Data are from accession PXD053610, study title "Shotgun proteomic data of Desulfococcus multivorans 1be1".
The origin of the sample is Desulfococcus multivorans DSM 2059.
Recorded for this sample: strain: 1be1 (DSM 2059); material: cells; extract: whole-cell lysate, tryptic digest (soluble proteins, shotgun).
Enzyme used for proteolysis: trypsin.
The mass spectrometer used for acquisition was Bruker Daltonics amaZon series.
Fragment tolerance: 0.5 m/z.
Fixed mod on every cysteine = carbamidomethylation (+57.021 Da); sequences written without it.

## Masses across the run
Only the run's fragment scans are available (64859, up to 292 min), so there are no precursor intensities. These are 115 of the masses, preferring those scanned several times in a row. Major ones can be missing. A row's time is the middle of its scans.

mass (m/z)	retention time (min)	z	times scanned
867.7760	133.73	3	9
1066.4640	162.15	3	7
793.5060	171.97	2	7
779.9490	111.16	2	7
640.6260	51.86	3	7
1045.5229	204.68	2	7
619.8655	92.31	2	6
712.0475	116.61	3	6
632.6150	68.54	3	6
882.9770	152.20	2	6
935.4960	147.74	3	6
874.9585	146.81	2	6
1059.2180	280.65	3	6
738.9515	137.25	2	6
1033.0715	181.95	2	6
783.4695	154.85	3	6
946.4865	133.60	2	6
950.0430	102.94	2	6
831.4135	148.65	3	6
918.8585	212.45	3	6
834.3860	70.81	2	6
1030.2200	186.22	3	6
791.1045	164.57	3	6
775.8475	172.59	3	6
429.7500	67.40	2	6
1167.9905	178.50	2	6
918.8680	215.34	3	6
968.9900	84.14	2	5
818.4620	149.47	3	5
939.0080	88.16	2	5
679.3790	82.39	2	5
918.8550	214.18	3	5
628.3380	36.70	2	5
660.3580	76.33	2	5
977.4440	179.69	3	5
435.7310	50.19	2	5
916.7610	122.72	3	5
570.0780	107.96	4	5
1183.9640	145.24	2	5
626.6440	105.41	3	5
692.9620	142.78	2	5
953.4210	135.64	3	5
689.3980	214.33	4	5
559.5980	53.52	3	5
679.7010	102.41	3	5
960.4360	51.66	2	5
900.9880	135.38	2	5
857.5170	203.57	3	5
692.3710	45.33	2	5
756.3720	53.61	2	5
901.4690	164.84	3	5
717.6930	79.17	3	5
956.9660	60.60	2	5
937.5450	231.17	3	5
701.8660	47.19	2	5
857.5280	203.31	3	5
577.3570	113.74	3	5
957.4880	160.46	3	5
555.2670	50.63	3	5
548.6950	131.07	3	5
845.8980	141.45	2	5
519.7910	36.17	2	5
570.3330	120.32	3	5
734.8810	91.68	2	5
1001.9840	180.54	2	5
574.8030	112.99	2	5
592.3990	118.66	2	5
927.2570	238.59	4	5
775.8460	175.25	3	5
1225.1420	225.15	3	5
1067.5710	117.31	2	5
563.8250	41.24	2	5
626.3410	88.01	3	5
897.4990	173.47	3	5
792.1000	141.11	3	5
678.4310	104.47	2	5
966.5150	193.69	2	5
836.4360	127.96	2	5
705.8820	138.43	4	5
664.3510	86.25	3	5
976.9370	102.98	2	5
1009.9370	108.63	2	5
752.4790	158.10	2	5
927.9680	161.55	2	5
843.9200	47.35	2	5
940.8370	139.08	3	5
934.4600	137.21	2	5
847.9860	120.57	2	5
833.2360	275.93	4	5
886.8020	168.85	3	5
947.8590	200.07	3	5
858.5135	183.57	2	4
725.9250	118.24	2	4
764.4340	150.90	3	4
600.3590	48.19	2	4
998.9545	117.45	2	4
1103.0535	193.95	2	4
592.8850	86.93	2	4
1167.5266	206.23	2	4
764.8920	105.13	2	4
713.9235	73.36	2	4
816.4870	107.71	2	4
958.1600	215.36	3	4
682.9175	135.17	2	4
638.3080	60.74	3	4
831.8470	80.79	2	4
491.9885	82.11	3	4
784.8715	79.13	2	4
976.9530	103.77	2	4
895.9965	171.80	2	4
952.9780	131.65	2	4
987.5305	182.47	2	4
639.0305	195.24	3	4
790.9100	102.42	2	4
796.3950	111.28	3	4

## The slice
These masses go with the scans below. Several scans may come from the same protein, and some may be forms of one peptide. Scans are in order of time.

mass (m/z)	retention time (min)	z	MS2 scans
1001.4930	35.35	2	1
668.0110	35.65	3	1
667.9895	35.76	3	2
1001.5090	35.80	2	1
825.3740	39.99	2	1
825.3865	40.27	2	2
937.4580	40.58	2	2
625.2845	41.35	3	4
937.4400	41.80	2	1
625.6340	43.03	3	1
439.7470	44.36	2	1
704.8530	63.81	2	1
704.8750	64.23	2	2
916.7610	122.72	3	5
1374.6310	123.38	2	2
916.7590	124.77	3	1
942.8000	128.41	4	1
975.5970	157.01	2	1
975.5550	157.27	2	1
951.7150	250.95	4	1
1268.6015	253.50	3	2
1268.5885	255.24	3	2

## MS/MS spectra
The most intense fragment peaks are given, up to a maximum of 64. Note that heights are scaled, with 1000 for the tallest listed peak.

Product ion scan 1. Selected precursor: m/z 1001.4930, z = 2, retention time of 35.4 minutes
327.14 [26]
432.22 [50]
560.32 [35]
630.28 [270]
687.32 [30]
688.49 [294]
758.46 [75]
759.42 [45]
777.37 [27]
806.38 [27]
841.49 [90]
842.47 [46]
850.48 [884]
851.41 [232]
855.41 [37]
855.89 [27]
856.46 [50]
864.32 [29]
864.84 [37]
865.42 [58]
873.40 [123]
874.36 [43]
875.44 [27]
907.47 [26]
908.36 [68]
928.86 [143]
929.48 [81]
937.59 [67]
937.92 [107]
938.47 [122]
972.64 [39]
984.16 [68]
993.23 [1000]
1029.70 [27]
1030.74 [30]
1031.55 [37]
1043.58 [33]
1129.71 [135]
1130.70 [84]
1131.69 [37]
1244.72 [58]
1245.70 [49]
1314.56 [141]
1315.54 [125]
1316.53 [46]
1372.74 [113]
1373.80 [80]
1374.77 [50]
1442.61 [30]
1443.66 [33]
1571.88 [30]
What each peak is: 688.49 = y7, 630.28 = b6, 1314.56 = b13, 1129.71 = y12, 1315.54 = b13 isotope, 873.40 = b8, 1372.74 = y14, 1130.70 = y12 isotope, 1373.80 = y14 isotope, 758.46 = b7, 1244.72 = y13, 1245.70 = y13 isotope, 759.42 = b7 isotope, 874.36 = b8 isotope, 855.41 = b8-H2O, 1031.55 = b10, 907.47 = y18++
Sequence: STDPNDKDASPADAAATVKK
Reliability: 90%
Source protein: CO dehydrogenase/acetyl-CoA synthase delta subunit, TIM barrel (dsmv_0558, S7UU38)

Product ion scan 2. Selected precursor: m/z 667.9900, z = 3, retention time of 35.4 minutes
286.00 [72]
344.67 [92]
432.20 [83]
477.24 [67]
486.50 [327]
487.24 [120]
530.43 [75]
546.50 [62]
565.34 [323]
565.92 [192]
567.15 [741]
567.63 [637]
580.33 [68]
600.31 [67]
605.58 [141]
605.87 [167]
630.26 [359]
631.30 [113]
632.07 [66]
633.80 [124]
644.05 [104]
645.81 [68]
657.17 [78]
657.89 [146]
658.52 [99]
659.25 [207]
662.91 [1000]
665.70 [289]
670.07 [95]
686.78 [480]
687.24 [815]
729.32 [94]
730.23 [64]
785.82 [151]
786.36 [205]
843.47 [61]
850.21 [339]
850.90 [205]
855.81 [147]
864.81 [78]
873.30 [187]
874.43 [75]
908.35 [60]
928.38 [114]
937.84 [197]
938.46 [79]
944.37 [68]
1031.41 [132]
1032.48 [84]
Same neutral mass as scan 1, at another charge and at about the same time. Shared peaks include that scan's b6, b8 and b10.
What each peak is: 687.24 = y14++, 567.15 = y17+++, 630.26 = b6, 850.21 = y17++, 486.50 = y10++, 565.34 = y12++, 786.36 = y8-NH3, 873.30 = b8, 657.89 = b13++, 605.58 = y18+++, 1031.41 = b10, 487.24 = a5, 928.38 = b19++, 631.30 = b6 isotope, 344.67 = y7++, 1032.48 = b10 isotope, 286.00 = b3-H2O, 944.37 = b9, 477.24 = y10-H2O++, 546.50 = y5
Sequence: STDPNDKDASPADAAATVKK
Reliability: 99%
Source protein: CO dehydrogenase/acetyl-CoA synthase delta subunit, TIM barrel (dsmv_0558, S7UU38)

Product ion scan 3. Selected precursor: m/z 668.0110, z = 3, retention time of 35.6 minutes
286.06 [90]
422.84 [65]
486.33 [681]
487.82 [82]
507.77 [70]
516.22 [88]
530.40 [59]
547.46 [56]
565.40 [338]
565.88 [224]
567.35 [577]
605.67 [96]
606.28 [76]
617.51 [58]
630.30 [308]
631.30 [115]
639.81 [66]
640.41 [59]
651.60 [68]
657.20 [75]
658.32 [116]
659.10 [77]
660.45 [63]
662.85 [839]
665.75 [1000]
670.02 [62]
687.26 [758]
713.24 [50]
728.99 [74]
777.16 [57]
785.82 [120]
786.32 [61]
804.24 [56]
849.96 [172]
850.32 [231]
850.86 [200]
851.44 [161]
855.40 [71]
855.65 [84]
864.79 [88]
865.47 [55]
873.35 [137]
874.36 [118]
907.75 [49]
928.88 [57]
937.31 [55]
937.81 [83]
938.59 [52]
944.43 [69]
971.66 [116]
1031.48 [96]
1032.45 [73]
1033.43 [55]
The same neutral mass as scan 1, at another charge and at about the same time. Recurring here: that scan's b6, b8, b10 and y18++.
What each peak is: 687.26 = y14++, 486.33 = y10++, 567.35 = y17+++, 565.40 = y12++, 630.30 = b6, 850.32 = y17++, 873.35 = b8, 971.66 = y10, 631.30 = b6 isotope, 605.67 = y18+++, 1031.48 = b10, 286.06 = b3-H2O, 864.79 = b18++, 516.22 = b10++, 855.65 = b18-H2O++, 728.99 = b15++, 1032.45 = b10 isotope, 944.43 = b9, 617.51 = y6, 907.75 = y18++
Sequence: STDPNDKDASPADAAATVKK
Reliability: 99%
Source protein: CO dehydrogenase/acetyl-CoA synthase delta subunit, TIM barrel (dsmv_0558, S7UU38)

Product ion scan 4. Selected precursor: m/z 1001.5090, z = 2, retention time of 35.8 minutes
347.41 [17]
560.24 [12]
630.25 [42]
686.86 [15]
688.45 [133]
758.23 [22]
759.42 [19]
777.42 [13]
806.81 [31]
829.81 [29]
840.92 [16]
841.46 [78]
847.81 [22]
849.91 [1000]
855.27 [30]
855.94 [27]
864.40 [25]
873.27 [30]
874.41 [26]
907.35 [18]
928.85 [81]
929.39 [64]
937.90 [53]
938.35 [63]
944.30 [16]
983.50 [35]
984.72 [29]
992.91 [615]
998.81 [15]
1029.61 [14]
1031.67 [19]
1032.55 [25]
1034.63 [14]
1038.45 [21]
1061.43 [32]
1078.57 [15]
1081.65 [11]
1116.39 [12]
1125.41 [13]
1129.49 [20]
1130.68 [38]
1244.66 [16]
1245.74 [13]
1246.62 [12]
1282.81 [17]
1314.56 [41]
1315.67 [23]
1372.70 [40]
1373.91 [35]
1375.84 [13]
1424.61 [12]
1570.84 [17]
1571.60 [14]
The same neutral mass as scan 3, in a different charge state and at about the same time. Shared peaks include scan 3's b6, b8, b18++ and y17++.
What each peak is: 849.91 = y17++, 688.45 = y7, 928.85 = b19++, 630.25 = b6, 1314.56 = b13, 1372.70 = y14, 873.27 = b8, 855.27 = b8-H2O, 864.40 = b18++, 1315.67 = b13 isotope, 758.23 = b7
Sequence: STDPNDKDASPADAAATVKK
Reliability: 99%
Source protein: CO dehydrogenase/acetyl-CoA synthase delta subunit, TIM barrel (dsmv_0558, S7UU38)

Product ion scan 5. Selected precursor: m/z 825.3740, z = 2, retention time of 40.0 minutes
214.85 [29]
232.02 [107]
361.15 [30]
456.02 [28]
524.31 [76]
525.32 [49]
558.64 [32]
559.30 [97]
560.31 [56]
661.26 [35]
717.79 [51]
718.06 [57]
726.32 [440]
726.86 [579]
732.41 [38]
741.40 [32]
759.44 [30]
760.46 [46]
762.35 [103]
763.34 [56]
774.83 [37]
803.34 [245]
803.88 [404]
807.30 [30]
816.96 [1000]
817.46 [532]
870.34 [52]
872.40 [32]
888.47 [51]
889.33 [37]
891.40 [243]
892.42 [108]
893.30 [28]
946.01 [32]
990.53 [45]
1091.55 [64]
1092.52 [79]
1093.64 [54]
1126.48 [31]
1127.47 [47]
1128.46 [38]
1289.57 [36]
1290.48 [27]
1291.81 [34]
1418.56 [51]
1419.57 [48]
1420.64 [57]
What each peak is: 726.32 = y13++, 891.40 = y7, 892.42 = y7 isotope, 232.02 = y2, 762.35 = y6, 559.30 = b6, 524.31 = y4, 1091.55 = y9, 763.34 = y6 isotope, 870.34 = b9-H2O, 888.47 = b9, 1418.56 = b13, 1419.57 = b13 isotope, 990.53 = y8, 889.33 = b9 isotope, 774.83 = y14++, 1289.57 = b12, 661.26 = y5, 741.40 = b8-H2O, 1126.48 = b11, 361.15 = y3, 759.44 = b8, 1290.48 = b12 isotope
Sequence: TPSASDTVETHYEGR
Reliability: 99%
Source protein: Peptidyl-prolyl cis-trans isomerase (dsmv_1501, S7VEN8)

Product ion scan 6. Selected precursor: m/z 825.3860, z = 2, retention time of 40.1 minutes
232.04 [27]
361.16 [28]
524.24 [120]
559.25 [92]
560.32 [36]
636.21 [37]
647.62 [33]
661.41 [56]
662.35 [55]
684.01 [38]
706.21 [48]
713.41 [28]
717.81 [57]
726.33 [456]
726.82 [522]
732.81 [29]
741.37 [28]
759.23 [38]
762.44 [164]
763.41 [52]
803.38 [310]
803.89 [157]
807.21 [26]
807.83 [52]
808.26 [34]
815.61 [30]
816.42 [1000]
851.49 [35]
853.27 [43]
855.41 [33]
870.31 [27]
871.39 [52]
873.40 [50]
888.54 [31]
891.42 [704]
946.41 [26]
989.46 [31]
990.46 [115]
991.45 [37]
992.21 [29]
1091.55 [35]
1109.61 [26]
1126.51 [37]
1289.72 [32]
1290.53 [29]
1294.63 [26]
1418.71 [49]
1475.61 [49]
The same precursor as scan 5 and at about the same time. Shared peaks include scan 5's y2, y3, y4, y5, y6, y7, y8 and y9.
What each peak is: 816.42 = precursor-H2O++, 891.42 = y7, 726.82 = y13++, 762.44 = y6, 524.24 = y4, 990.46 = y8, 559.25 = b6, 661.41 = y5, 763.41 = y6 isotope, 871.39 = b9-NH3, 873.40 = y7-H2O, 1418.71 = b13, 1475.61 = b14, 759.23 = b8, 1126.51 = b11, 991.45 = y8 isotope, 560.32 = b6 isotope, 1091.55 = y9, 888.54 = b9, 989.46 = b10, 361.16 = y3, 741.37 = b8-H2O, 870.31 = b9-H2O, 232.04 = y2
Sequence: TPSASDTVETHYEGR
Reliability: 99%
Source protein: Peptidyl-prolyl cis-trans isomerase (dsmv_1501, S7VEN8)

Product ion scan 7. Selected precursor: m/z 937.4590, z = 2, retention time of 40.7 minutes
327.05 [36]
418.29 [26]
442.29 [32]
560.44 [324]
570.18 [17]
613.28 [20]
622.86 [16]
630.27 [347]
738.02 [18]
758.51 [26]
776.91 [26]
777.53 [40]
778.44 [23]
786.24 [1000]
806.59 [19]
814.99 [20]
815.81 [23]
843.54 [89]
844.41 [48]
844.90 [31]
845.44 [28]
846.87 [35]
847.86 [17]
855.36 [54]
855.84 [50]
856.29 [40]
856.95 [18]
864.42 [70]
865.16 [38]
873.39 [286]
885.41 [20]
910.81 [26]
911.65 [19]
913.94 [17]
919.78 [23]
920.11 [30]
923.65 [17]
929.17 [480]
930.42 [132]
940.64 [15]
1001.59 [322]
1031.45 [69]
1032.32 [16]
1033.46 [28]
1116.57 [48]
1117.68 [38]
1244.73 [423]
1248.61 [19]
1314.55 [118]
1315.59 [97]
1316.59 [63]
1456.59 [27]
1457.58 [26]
Relative to scan 2, this peptide measures about 128.04 Da lighter. Shared peaks include scan 2's b6, b8 and b10. Moved by the same mass, divided by the ion's charge: scan 2's b19++ to 864.42 (b18++ here), y5 to 418.29 (y4 here), y17++ to 786.24 (y16++ here).
What each peak is: 786.24 = y16++, 1244.73 = y13, 630.27 = b6, 560.44 = y6, 1001.59 = y11, 873.39 = b8, 1314.55 = b13, 1315.59 = b13 isotope, 843.54 = y9 or y17++, 864.42 = b18++, 1031.45 = b10, 855.36 = b8-H2O, 1116.57 = y12, 1117.68 = y12 isotope, 1456.59 = b15, 1457.58 = b15 isotope, 418.29 = y4, 776.91 = y16-H2O++, 613.28 = b6-NH3, 1032.32 = b10 isotope
Sequence: STDPNDKDASPADAAATVK
Reliability: 99%
Source protein: CO dehydrogenase/acetyl-CoA synthase delta subunit, TIM barrel (dsmv_0558, S7UU38)

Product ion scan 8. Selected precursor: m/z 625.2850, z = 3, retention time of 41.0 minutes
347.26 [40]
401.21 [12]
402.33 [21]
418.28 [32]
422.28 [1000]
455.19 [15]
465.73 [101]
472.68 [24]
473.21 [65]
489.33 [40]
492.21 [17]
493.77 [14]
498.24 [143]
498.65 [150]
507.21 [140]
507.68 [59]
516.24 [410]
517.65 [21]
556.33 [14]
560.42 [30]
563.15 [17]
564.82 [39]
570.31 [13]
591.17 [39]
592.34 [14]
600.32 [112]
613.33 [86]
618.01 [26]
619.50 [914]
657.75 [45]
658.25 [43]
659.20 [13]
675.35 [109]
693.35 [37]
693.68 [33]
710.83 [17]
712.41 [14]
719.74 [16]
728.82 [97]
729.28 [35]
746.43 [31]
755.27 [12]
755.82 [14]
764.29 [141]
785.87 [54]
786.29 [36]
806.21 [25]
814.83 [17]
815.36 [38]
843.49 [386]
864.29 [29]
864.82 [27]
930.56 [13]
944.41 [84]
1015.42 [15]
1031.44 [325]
Same neutral mass as scan 7, at another charge and at about the same time. Recurring here: scan 7's b10, y4, y6 and y16++.
What each peak is: 422.28 = y9++, 619.50 = precursor-H2O+++, 516.24 = b10++, 843.49 = y9 or y17++, 1031.44 = b10, 498.24 = b5-NH3, 764.29 = b16++, 507.21 = b10-H2O++, 600.32 = b12++, 675.35 = y7, 465.73 = y10++, 944.41 = b9, 785.87 = y16++, 657.75 = b13++, 347.26 = y3, 489.33 = y5, 564.82 = b11++, 693.35 = b14++, 418.28 = y4, 746.43 = y8, 560.42 = y6, 472.68 = b9++
Sequence: STDPNDKDASPADAAATVK
Reliability: 99%
Source protein: CO dehydrogenase/acetyl-CoA synthase delta subunit, TIM barrel (dsmv_0558, S7UU38)

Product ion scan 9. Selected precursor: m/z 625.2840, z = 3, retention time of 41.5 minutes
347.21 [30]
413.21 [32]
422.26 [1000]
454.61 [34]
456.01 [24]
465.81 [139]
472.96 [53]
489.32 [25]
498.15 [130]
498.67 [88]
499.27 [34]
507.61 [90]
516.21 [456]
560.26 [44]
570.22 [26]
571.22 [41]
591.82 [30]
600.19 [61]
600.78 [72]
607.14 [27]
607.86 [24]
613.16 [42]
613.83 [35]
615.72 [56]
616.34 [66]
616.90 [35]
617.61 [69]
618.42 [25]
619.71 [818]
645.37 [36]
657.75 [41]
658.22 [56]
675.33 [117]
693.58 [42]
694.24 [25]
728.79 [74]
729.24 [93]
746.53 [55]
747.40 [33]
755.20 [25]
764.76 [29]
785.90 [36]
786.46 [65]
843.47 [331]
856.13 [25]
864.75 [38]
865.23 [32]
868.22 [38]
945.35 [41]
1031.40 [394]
The same precursor as scan 8. The peaks in common include that scan's y3, y5, y6, y7, y8, y9++, y10++ and y16++.
What each peak is: 422.26 = y9++, 516.21 = b10++, 1031.40 = b10, 843.47 = y9 or y17++, 465.81 = y10++, 498.15 = b5-NH3, 675.33 = y7, 729.24 = b15++ or y8-NH3, 507.61 = b10-H2O++ or b10-NH3++, 746.53 = y8, 560.26 = y6, 613.16 = b6-NH3, 657.75 = b13++, 785.90 = y16++, 747.40 = y8 isotope, 347.21 = y3, 489.32 = y5
Sequence: STDPNDKDASPADAAATVK
Reliability: 99%
Source protein: CO dehydrogenase/acetyl-CoA synthase delta subunit, TIM barrel (dsmv_0558, S7UU38)

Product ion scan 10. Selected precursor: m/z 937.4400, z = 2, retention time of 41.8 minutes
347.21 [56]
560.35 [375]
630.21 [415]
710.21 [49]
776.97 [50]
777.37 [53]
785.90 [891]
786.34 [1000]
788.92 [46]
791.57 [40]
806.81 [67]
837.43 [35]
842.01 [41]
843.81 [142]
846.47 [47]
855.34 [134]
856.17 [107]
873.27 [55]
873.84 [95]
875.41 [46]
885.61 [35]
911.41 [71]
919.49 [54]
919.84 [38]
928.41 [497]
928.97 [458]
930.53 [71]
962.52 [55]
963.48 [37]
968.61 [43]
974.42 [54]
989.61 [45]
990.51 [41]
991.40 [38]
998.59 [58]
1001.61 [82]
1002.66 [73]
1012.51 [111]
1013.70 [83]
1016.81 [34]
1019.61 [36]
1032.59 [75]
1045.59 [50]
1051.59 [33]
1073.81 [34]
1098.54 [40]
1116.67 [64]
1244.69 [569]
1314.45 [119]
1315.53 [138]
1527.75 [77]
Same neutral mass as scan 8, in a different charge state. Shared peaks include scan 8's y3, y6 and y16++.
What each peak is: 786.34 = y16++, 1244.69 = y13, 928.41 = precursor-H2O++, 630.21 = b6, 560.35 = y6, 843.81 = y17++ or y9, 855.34 = b8-H2O, 1314.45 = b13, 1001.61 = y11, 1527.75 = b16, 930.53 = y10, 1116.67 = y12, 347.21 = y3, 873.27 = b8, 1098.54 = y12-H2O
Sequence: STDPNDKDASPADAAATVK
Reliability: 90%
Source protein: CO dehydrogenase/acetyl-CoA synthase delta subunit, TIM barrel (dsmv_0558, S7UU38)

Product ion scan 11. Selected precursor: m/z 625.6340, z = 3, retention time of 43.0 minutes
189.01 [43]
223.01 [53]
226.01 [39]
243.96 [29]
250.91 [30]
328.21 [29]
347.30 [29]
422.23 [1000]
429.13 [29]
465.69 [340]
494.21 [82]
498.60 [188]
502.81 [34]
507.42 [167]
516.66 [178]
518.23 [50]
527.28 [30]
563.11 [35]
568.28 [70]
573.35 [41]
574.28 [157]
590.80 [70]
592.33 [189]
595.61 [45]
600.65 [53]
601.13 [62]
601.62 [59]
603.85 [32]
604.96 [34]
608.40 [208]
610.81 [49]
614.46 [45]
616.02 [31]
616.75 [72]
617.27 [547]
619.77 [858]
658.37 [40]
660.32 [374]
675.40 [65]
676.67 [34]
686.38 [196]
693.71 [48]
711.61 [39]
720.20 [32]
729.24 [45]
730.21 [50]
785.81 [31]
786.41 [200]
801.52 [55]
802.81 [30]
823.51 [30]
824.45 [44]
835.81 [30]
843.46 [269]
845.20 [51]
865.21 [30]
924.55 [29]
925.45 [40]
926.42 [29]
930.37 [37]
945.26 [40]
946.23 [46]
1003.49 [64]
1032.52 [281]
Relative to scan 8, this peptide measures about 1.05 Da heavier. The peaks in common include that scan's b10++, y3, y7, y9++ and y10++.
What each peak is: 422.23 = y9++, 619.77 = precursor-H2O+++, 465.69 = y10++, 1032.52 = b10, 843.46 = y9, 786.41 = y16++, 516.66 = b10++, 675.40 = y7, 189.01 = b2, 347.30 = y3
Sequence: STDPN[Deamidated]DKDASPADAAATVK
Reliability: 55%
Source protein: CO dehydrogenase/acetyl-CoA synthase delta subunit, TIM barrel (dsmv_0558, S7UU38), if the peptide is right

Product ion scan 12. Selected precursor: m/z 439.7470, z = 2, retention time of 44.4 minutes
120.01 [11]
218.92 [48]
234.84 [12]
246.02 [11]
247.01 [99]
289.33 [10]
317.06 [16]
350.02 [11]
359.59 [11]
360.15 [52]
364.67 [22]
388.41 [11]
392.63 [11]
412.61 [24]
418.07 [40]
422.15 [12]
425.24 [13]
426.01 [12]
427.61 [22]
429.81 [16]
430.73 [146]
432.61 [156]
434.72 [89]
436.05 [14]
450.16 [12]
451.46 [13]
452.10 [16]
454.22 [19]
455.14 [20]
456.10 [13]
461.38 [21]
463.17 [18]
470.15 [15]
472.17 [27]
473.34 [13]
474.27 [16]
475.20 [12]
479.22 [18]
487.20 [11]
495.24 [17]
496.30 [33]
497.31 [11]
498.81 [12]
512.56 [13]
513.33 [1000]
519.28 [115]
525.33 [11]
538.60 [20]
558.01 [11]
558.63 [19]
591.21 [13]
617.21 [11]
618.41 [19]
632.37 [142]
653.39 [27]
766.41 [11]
What each peak is: 430.73 = precursor-H2O++, 632.37 = y5, 519.28 = y4, 247.01 = b2, 360.15 = b3, 418.07 = y3, 461.38 = b4
Sequence: VFLTENR
Reliability: 45%
Source protein: Peptidyl-prolyl cis-trans isomerase (dsmv_1501, S7VEN8), if the peptide is right

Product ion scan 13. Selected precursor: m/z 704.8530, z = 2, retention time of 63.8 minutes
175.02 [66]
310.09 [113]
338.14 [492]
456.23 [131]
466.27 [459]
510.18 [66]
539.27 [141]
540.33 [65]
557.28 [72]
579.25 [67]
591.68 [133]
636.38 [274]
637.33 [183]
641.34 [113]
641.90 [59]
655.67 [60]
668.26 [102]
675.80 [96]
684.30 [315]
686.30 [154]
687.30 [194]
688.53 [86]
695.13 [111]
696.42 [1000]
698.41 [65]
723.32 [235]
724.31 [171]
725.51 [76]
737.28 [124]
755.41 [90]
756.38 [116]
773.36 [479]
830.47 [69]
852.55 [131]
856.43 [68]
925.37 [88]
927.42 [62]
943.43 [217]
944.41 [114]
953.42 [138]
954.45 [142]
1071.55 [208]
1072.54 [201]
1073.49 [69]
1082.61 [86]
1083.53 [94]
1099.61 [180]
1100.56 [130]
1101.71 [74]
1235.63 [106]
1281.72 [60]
What each peak is: 338.14 = y2, 773.36 = b8, 466.27 = y3, 636.38 = y5, 723.32 = y6, 943.43 = b10, 1071.55 = b11, 686.30 = b7, 539.27 = b6-H2O, 953.42 = y8, 456.23 = b5, 852.55 = y7, 944.41 = b10 isotope, 668.26 = b7-H2O, 755.41 = b8-H2O, 925.37 = b10-H2O, 1082.61 = y9, 557.28 = b6, 830.47 = b9, 579.25 = y4, 175.02 = y1, 540.33 = b6-H2O isotope
Sequence: AGVVETESGLQYR
Reliability: 99%
Source protein: Peptidyl-prolyl cis-trans isomerase (dsmv_1501, S7VEN8)

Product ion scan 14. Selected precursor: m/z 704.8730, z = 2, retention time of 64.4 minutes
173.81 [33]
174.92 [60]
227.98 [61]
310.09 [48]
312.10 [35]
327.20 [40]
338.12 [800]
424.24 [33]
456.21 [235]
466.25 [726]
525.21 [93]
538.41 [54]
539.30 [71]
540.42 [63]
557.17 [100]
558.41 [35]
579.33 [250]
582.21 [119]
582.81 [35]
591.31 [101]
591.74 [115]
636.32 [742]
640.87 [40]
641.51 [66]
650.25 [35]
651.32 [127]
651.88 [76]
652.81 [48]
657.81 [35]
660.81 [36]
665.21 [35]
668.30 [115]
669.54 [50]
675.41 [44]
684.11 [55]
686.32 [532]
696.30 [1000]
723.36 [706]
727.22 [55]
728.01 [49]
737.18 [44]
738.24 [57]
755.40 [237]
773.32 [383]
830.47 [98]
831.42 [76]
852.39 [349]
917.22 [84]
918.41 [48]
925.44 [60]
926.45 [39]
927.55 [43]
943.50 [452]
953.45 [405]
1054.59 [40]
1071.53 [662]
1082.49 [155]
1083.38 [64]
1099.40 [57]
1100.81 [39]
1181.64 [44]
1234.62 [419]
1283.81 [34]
Same precursor as scan 13. The peaks in common include that scan's y2, y3, y4, y5, y6, y7, y8 and y9.
What each peak is: 696.30 = precursor-H2O++, 338.12 = y2, 636.32 = y5, 466.25 = y3, 723.36 = y6, 1071.53 = b11, 686.32 = b7, 943.50 = b10, 1234.62 = b12, 953.45 = y8, 773.32 = b8, 852.39 = y7, 579.33 = y4, 755.40 = b8-H2O, 456.21 = b5, 1082.49 = y9, 582.21 = y10-H2O++, 591.74 = y10++, 668.30 = b7-H2O, 557.17 = b6, 830.47 = b9, 539.30 = b6-H2O, 1083.38 = y9 isotope, 227.98 = b3, 925.44 = b10-H2O, 1181.64 = y10, 327.20 = b4, 1054.59 = b11-NH3, 640.87 = y11++
Sequence: AGVVETESGLQYR
Reliability: 99%
Source protein: Peptidyl-prolyl cis-trans isomerase (dsmv_1501, S7VEN8)

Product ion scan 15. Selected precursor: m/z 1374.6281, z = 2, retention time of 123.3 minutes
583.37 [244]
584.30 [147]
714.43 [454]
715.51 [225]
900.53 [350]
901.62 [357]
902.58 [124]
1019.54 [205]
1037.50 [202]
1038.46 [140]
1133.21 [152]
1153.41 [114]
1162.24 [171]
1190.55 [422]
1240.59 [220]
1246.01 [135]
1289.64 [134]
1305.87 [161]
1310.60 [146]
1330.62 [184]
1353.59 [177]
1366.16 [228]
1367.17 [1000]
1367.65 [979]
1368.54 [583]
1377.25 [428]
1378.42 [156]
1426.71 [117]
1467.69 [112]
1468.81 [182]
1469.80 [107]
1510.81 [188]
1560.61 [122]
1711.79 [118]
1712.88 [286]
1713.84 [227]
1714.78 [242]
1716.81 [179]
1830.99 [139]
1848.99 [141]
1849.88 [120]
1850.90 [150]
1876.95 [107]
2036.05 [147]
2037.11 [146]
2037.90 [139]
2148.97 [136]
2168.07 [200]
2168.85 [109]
What each peak is: 714.43 = y6 or b8, 900.53 = y8, 583.37 = y5, 1019.54 = b10-H2O, 1037.50 = b10, 1848.99 = b16, 1038.46 = b10 isotope, 2148.97 = b19-NH3, 1289.64 = y22++, 1849.88 = b16 isotope, 1711.79 = y14, 1426.71 = b13-H2O, 1467.69 = y12
Sequence: AVTVGGQTCYPFYQFEGEMPNKPK
Reliability: 90%
Source protein: CO dehydrogenase/acetyl-CoA synthase delta subunit, TIM barrel (dsmv_0558, S7UU38)

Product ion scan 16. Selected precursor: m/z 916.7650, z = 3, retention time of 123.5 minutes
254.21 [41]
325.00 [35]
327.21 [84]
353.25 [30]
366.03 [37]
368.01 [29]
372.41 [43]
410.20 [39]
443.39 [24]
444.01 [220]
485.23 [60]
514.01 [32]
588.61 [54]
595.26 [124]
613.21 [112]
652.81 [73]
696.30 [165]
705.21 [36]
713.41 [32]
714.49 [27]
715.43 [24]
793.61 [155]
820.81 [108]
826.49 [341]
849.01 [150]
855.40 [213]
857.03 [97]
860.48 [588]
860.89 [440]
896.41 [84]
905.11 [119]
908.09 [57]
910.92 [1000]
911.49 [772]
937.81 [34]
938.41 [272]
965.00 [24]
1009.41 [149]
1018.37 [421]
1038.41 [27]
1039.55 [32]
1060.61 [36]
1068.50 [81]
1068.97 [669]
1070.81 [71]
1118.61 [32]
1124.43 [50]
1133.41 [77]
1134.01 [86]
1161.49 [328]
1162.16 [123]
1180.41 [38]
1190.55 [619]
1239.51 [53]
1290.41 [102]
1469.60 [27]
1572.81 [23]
What each peak is: 910.92 = precursor-H2O+++, 1068.97 = y17++, 860.48 = b15++, 1018.37 = y16++ or b18++, 826.49 = y21+++, 1161.49 = y19++, 938.41 = y15++, 696.30 = b8-H2O or y6-H2O, 793.61 = y20+++, 595.26 = b7-H2O, 613.21 = b7, 820.81 = y21-H2O+++ or y21-NH3+++, 652.81 = y11++, 485.23 = b6, 372.41 = y3, 254.21 = b3-H2O, 410.20 = b5-H2O, 353.25 = b4-H2O, 1572.81 = b14
Sequence: AVTVGGQTCYPFYQFEGEMPNKPK
Reliability: 90%
Source protein: CO dehydrogenase/acetyl-CoA synthase delta subunit, TIM barrel (dsmv_0558, S7UU38)

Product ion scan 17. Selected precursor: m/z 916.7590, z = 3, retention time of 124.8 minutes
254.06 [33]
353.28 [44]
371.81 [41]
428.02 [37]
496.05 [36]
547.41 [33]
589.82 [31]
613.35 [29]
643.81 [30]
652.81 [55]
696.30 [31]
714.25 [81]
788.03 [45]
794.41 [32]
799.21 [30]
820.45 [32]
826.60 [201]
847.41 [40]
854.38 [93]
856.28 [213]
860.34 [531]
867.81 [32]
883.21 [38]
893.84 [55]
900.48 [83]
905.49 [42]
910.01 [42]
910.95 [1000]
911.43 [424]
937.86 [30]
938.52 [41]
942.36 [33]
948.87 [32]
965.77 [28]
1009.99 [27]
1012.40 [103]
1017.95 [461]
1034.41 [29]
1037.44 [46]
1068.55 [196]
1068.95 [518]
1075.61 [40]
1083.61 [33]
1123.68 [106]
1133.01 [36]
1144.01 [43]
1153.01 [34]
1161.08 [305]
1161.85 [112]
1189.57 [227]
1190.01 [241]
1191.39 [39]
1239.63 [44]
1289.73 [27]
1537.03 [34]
The same neutral mass as scan 15, at another charge. Shared peaks include that scan's b10, y8 and y22++.
What each peak is: 910.95 = precursor-H2O+++, 860.34 = b15++ or y22+++, 1068.95 = y17++, 1017.95 = y16++ or b18++, 1161.08 = y19++, 1190.01 = y20++, 856.28 = y14++ or b9-H2O, 826.60 = y21+++, 1012.40 = y9-NH3, 854.38 = y22-H2O+++ or y22-NH3+++, 900.48 = y8, 714.25 = y6 or b8, 652.81 = y11++, 1037.44 = b10, 353.28 = b4-H2O, 847.41 = y14-H2O++, 428.02 = b5, 254.06 = b3-H2O, 1083.61 = b19++, 937.86 = y15++, 613.35 = b7, 1289.73 = y22++
Sequence: AVTVGGQTCYPFYQFEGEMPNKPK
Reliability: 90%
Source protein: CO dehydrogenase/acetyl-CoA synthase delta subunit, TIM barrel (dsmv_0558, S7UU38)

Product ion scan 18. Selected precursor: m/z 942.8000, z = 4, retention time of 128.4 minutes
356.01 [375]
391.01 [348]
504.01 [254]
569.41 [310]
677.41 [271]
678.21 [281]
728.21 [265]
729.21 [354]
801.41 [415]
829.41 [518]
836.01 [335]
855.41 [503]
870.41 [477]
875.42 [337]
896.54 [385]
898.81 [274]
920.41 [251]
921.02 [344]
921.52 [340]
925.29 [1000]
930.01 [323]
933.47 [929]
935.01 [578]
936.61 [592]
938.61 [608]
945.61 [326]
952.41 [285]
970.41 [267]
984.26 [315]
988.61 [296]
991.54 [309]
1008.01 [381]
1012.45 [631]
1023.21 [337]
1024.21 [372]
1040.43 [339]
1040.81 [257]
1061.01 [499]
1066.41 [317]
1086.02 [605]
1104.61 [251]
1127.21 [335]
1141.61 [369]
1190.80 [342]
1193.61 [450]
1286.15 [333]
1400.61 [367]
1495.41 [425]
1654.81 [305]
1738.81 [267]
What each peak is: none
Sequence: no peptide assigned

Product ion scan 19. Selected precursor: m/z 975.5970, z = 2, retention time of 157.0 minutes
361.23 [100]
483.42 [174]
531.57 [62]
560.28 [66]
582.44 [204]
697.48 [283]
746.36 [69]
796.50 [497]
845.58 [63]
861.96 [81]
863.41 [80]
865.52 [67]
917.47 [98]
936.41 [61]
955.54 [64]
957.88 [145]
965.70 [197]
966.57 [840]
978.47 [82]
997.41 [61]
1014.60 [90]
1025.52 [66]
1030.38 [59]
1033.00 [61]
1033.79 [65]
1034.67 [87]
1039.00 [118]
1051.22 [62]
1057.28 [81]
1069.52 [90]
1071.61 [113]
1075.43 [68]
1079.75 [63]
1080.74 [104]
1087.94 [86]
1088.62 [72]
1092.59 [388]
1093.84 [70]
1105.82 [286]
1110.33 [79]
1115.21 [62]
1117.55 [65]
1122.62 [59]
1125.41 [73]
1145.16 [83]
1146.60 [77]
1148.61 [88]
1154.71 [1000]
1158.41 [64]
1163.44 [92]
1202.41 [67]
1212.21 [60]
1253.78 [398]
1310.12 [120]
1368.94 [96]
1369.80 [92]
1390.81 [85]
What each peak is: 1154.71 = y11, 966.57 = precursor-H2O++, 796.50 = b8, 1253.78 = y12, 1105.82 = b11, 697.48 = b7, 582.44 = b6, 483.42 = b5, 1368.94 = y13, 1369.80 = y13 isotope, 1390.81 = b13, 861.96 = y17++, 1088.62 = b11-NH3, 746.36 = y7, 865.52 = a9, 560.28 = y6, 845.58 = y8
Sequence: KVLAAVDVPVIVWGTASPK
Reliability: 99%
Source protein: CO dehydrogenase/acetyl-CoA synthase delta subunit, TIM barrel (dsmv_0558, S7UU38)

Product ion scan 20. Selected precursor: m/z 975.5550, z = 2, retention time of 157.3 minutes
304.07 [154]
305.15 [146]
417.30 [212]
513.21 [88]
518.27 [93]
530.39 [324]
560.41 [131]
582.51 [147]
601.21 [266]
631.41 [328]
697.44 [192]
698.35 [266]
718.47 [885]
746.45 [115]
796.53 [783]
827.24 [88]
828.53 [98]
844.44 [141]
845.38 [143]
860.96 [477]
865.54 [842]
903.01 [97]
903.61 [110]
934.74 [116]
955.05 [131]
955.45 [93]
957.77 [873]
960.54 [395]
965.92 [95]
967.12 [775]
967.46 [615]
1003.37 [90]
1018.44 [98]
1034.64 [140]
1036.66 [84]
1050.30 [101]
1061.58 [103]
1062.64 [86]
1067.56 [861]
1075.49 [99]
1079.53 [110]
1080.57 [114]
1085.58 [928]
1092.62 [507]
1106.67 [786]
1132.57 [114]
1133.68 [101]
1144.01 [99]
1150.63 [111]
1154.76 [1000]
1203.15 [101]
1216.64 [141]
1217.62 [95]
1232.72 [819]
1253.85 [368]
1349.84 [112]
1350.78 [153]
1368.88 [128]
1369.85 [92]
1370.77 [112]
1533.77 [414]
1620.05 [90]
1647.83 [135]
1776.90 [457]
Same precursor as scan 19 and at about the same time. Shared peaks include that scan's b7, b8, y6, y7, y8, y11, y12 and y13.
What each peak is: 1154.76 = y11, 796.53 = b8, 967.46 = precursor-NH3++, 1253.85 = y12, 697.44 = b7, 1350.78 = y13-H2O, 582.51 = b6, 845.38 = y8, 560.41 = y6, 1368.88 = y13, 746.45 = y7, 828.53 = y8-NH3, 1369.85 = y13 isotope, 1620.05 = b16
Sequence: KVLAAVDVPVIVWGTASPK
Reliability: 90%
Source protein: CO dehydrogenase/acetyl-CoA synthase delta subunit, TIM barrel (dsmv_0558, S7UU38)

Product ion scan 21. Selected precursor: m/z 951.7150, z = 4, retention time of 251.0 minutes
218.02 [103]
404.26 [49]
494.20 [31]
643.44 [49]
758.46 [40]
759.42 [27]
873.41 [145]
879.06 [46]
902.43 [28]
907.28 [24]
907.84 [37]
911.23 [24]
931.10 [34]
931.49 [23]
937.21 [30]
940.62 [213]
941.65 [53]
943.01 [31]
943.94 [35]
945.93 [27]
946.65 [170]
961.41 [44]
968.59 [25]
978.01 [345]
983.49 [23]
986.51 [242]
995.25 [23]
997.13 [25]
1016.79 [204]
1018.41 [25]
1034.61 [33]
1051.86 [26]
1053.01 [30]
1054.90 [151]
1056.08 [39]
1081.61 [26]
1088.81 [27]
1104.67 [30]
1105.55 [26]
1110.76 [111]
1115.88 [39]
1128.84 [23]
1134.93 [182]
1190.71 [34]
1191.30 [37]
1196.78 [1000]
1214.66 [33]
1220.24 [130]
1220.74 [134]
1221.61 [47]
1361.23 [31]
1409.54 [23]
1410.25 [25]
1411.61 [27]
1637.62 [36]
What each peak is: 978.01 = b25+++ or y18-H2O++, 986.51 = y9, 1054.90 = b27+++, 873.41 = y8, 1220.24 = b32+++, 1110.76 = b29+++, 218.02 = y2, 643.44 = y6, 404.26 = y3, 758.46 = y7, 968.59 = y9-H2O
Sequence: IAMEVWDMRPTDWAESALKPFEDVLDDPAAWAK
Reliability: 90%
Source protein: CO dehydrogenase/acetyl-CoA synthase delta subunit, TIM barrel (dsmv_0558, S7UU38)

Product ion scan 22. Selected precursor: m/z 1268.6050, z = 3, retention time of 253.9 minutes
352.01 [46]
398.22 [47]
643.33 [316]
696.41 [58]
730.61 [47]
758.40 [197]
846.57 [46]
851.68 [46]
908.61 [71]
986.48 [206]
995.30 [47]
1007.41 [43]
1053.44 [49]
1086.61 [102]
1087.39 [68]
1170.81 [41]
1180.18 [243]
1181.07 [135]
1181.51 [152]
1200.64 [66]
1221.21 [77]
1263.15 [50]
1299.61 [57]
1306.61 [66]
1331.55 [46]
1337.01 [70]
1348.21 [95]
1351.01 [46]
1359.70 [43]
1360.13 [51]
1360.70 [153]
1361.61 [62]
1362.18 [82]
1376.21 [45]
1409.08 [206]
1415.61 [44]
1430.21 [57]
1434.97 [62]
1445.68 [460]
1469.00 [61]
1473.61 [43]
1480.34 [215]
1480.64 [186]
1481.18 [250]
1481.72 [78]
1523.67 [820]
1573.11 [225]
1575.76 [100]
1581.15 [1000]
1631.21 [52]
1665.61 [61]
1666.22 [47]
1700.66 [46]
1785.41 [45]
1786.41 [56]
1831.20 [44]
Same neutral mass as scan 21, at another charge, but 3 min later. Shared peaks include scan 21's y6, y7 and y9.
What each peak is: 1581.15 = b27++, 1523.67 = b26++, 1445.68 = b12, 643.33 = y6, 1180.18 = y21++, 1480.34 = y26++, 986.48 = y9, 758.40 = y7, 1200.64 = y11, 1360.13 = b23++
Sequence: IAMEVWDMRPTDWAESALKPFEDVLDDPAAWAK
Reliability: 90%
Source protein: CO dehydrogenase/acetyl-CoA synthase delta subunit, TIM barrel (dsmv_0558, S7UU38)

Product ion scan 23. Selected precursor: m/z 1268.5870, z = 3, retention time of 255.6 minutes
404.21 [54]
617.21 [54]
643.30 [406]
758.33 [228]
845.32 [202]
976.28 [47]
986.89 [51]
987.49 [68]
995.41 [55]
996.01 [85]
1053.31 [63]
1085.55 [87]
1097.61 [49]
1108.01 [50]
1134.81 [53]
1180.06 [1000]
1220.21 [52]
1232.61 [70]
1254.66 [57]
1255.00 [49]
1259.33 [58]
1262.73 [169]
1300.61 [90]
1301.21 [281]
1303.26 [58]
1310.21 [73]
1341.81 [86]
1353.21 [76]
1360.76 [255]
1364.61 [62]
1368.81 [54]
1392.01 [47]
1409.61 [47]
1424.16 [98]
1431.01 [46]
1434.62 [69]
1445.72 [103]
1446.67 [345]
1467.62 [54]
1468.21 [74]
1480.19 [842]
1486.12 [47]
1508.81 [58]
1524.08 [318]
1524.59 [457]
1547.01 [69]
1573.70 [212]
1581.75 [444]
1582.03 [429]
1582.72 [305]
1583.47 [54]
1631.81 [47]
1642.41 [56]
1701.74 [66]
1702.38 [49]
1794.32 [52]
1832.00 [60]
The same precursor as scan 22, but 2 min later. Shared peaks include scan 22's b12, b26++, y6, y7, y21++ and y26++.
What each peak is: 1180.06 = y21++, 1480.19 = y26++, 643.30 = y6, 1524.08 = b26++, 758.33 = y7, 1573.70 = y14, 845.32 = b7, 1262.73 = precursor-H2O+++, 1445.72 = b12, 1085.55 = y10, 1701.74 = y15, 995.41 = b17++, 404.21 = y3, 1794.32 = b31++, 1409.61 = b24++, 976.28 = b8, 1631.81 = b13
Sequence: IAMEVWDMRPTDWAESALKPFEDVLDDPAAWAK
Reliability: 90%
Source protein: CO dehydrogenase/acetyl-CoA synthase delta subunit, TIM barrel (dsmv_0558, S7UU38)

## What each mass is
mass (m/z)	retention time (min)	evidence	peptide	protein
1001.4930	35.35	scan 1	STDPNDKDASPADAAATVKK	CO dehydrogenase/acetyl-CoA synthase delta subunit, TIM barrel (S7UU38)
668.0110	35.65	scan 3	STDPNDKDASPADAAATVKK	CO dehydrogenase/acetyl-CoA synthase delta subunit, TIM barrel (S7UU38)
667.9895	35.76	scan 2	STDPNDKDASPADAAATVKK	CO dehydrogenase/acetyl-CoA synthase delta subunit, TIM barrel (S7UU38)
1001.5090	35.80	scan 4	STDPNDKDASPADAAATVKK	CO dehydrogenase/acetyl-CoA synthase delta subunit, TIM barrel (S7UU38)
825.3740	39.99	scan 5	TPSASDTVETHYEGR	Peptidyl-prolyl cis-trans isomerase (S7VEN8)
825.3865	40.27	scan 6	TPSASDTVETHYEGR	Peptidyl-prolyl cis-trans isomerase (S7VEN8)
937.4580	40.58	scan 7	STDPNDKDASPADAAATVK	CO dehydrogenase/acetyl-CoA synthase delta subunit, TIM barrel (S7UU38)
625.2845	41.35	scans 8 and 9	STDPNDKDASPADAAATVK	CO dehydrogenase/acetyl-CoA synthase delta subunit, TIM barrel (S7UU38)
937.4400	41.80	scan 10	STDPNDKDASPADAAATVK	CO dehydrogenase/acetyl-CoA synthase delta subunit, TIM barrel (S7UU38)
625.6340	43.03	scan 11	STDPN[Deamidated]DKDASPADAAATVK (uncertain)	CO dehydrogenase/acetyl-CoA synthase delta subunit, TIM barrel (S7UU38), if the peptide is right
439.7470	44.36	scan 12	VFLTENR (only a guess)	Peptidyl-prolyl cis-trans isomerase (S7VEN8), if the peptide is right
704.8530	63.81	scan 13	AGVVETESGLQYR	Peptidyl-prolyl cis-trans isomerase (S7VEN8)
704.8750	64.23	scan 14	AGVVETESGLQYR	Peptidyl-prolyl cis-trans isomerase (S7VEN8)
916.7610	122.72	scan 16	AVTVGGQTCYPFYQFEGEMPNKPK	CO dehydrogenase/acetyl-CoA synthase delta subunit, TIM barrel (S7UU38)
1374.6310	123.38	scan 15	AVTVGGQTCYPFYQFEGEMPNKPK	CO dehydrogenase/acetyl-CoA synthase delta subunit, TIM barrel (S7UU38)
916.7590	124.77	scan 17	AVTVGGQTCYPFYQFEGEMPNKPK	CO dehydrogenase/acetyl-CoA synthase delta subunit, TIM barrel (S7UU38)
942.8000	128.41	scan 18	unknown	-
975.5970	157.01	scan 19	KVLAAVDVPVIVWGTASPK	CO dehydrogenase/acetyl-CoA synthase delta subunit, TIM barrel (S7UU38)
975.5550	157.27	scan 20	KVLAAVDVPVIVWGTASPK	CO dehydrogenase/acetyl-CoA synthase delta subunit, TIM barrel (S7UU38)
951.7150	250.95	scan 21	IAMEVWDMRPTDWAESALKPFEDVLDDPAAWAK	CO dehydrogenase/acetyl-CoA synthase delta subunit, TIM barrel (S7UU38)
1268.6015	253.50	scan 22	IAMEVWDMRPTDWAESALKPFEDVLDDPAAWAK	CO dehydrogenase/acetyl-CoA synthase delta subunit, TIM barrel (S7UU38)
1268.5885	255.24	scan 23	IAMEVWDMRPTDWAESALKPFEDVLDDPAAWAK	CO dehydrogenase/acetyl-CoA synthase delta subunit, TIM barrel (S7UU38)

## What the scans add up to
- Scans 1, 2, 3, 4, 7, 8, 9, 10, 15, 16, 17, 19, 20, 21, 22 and 23: 5 peptides of CO dehydrogenase/acetyl-CoA synthase delta subunit, TIM barrel (dsmv_0558, S7UU38). These scans cover residues 25-81 and 98-135 of its 529 residues. Scan 11 may belong here too.
- Scans 5, 6, 13 and 14: 2 peptides of Peptidyl-prolyl cis-trans isomerase (dsmv_1501, S7VEN8). These scans cover residues 93-105 and 114-128 of its 204 residues. Scan 12 may belong here too.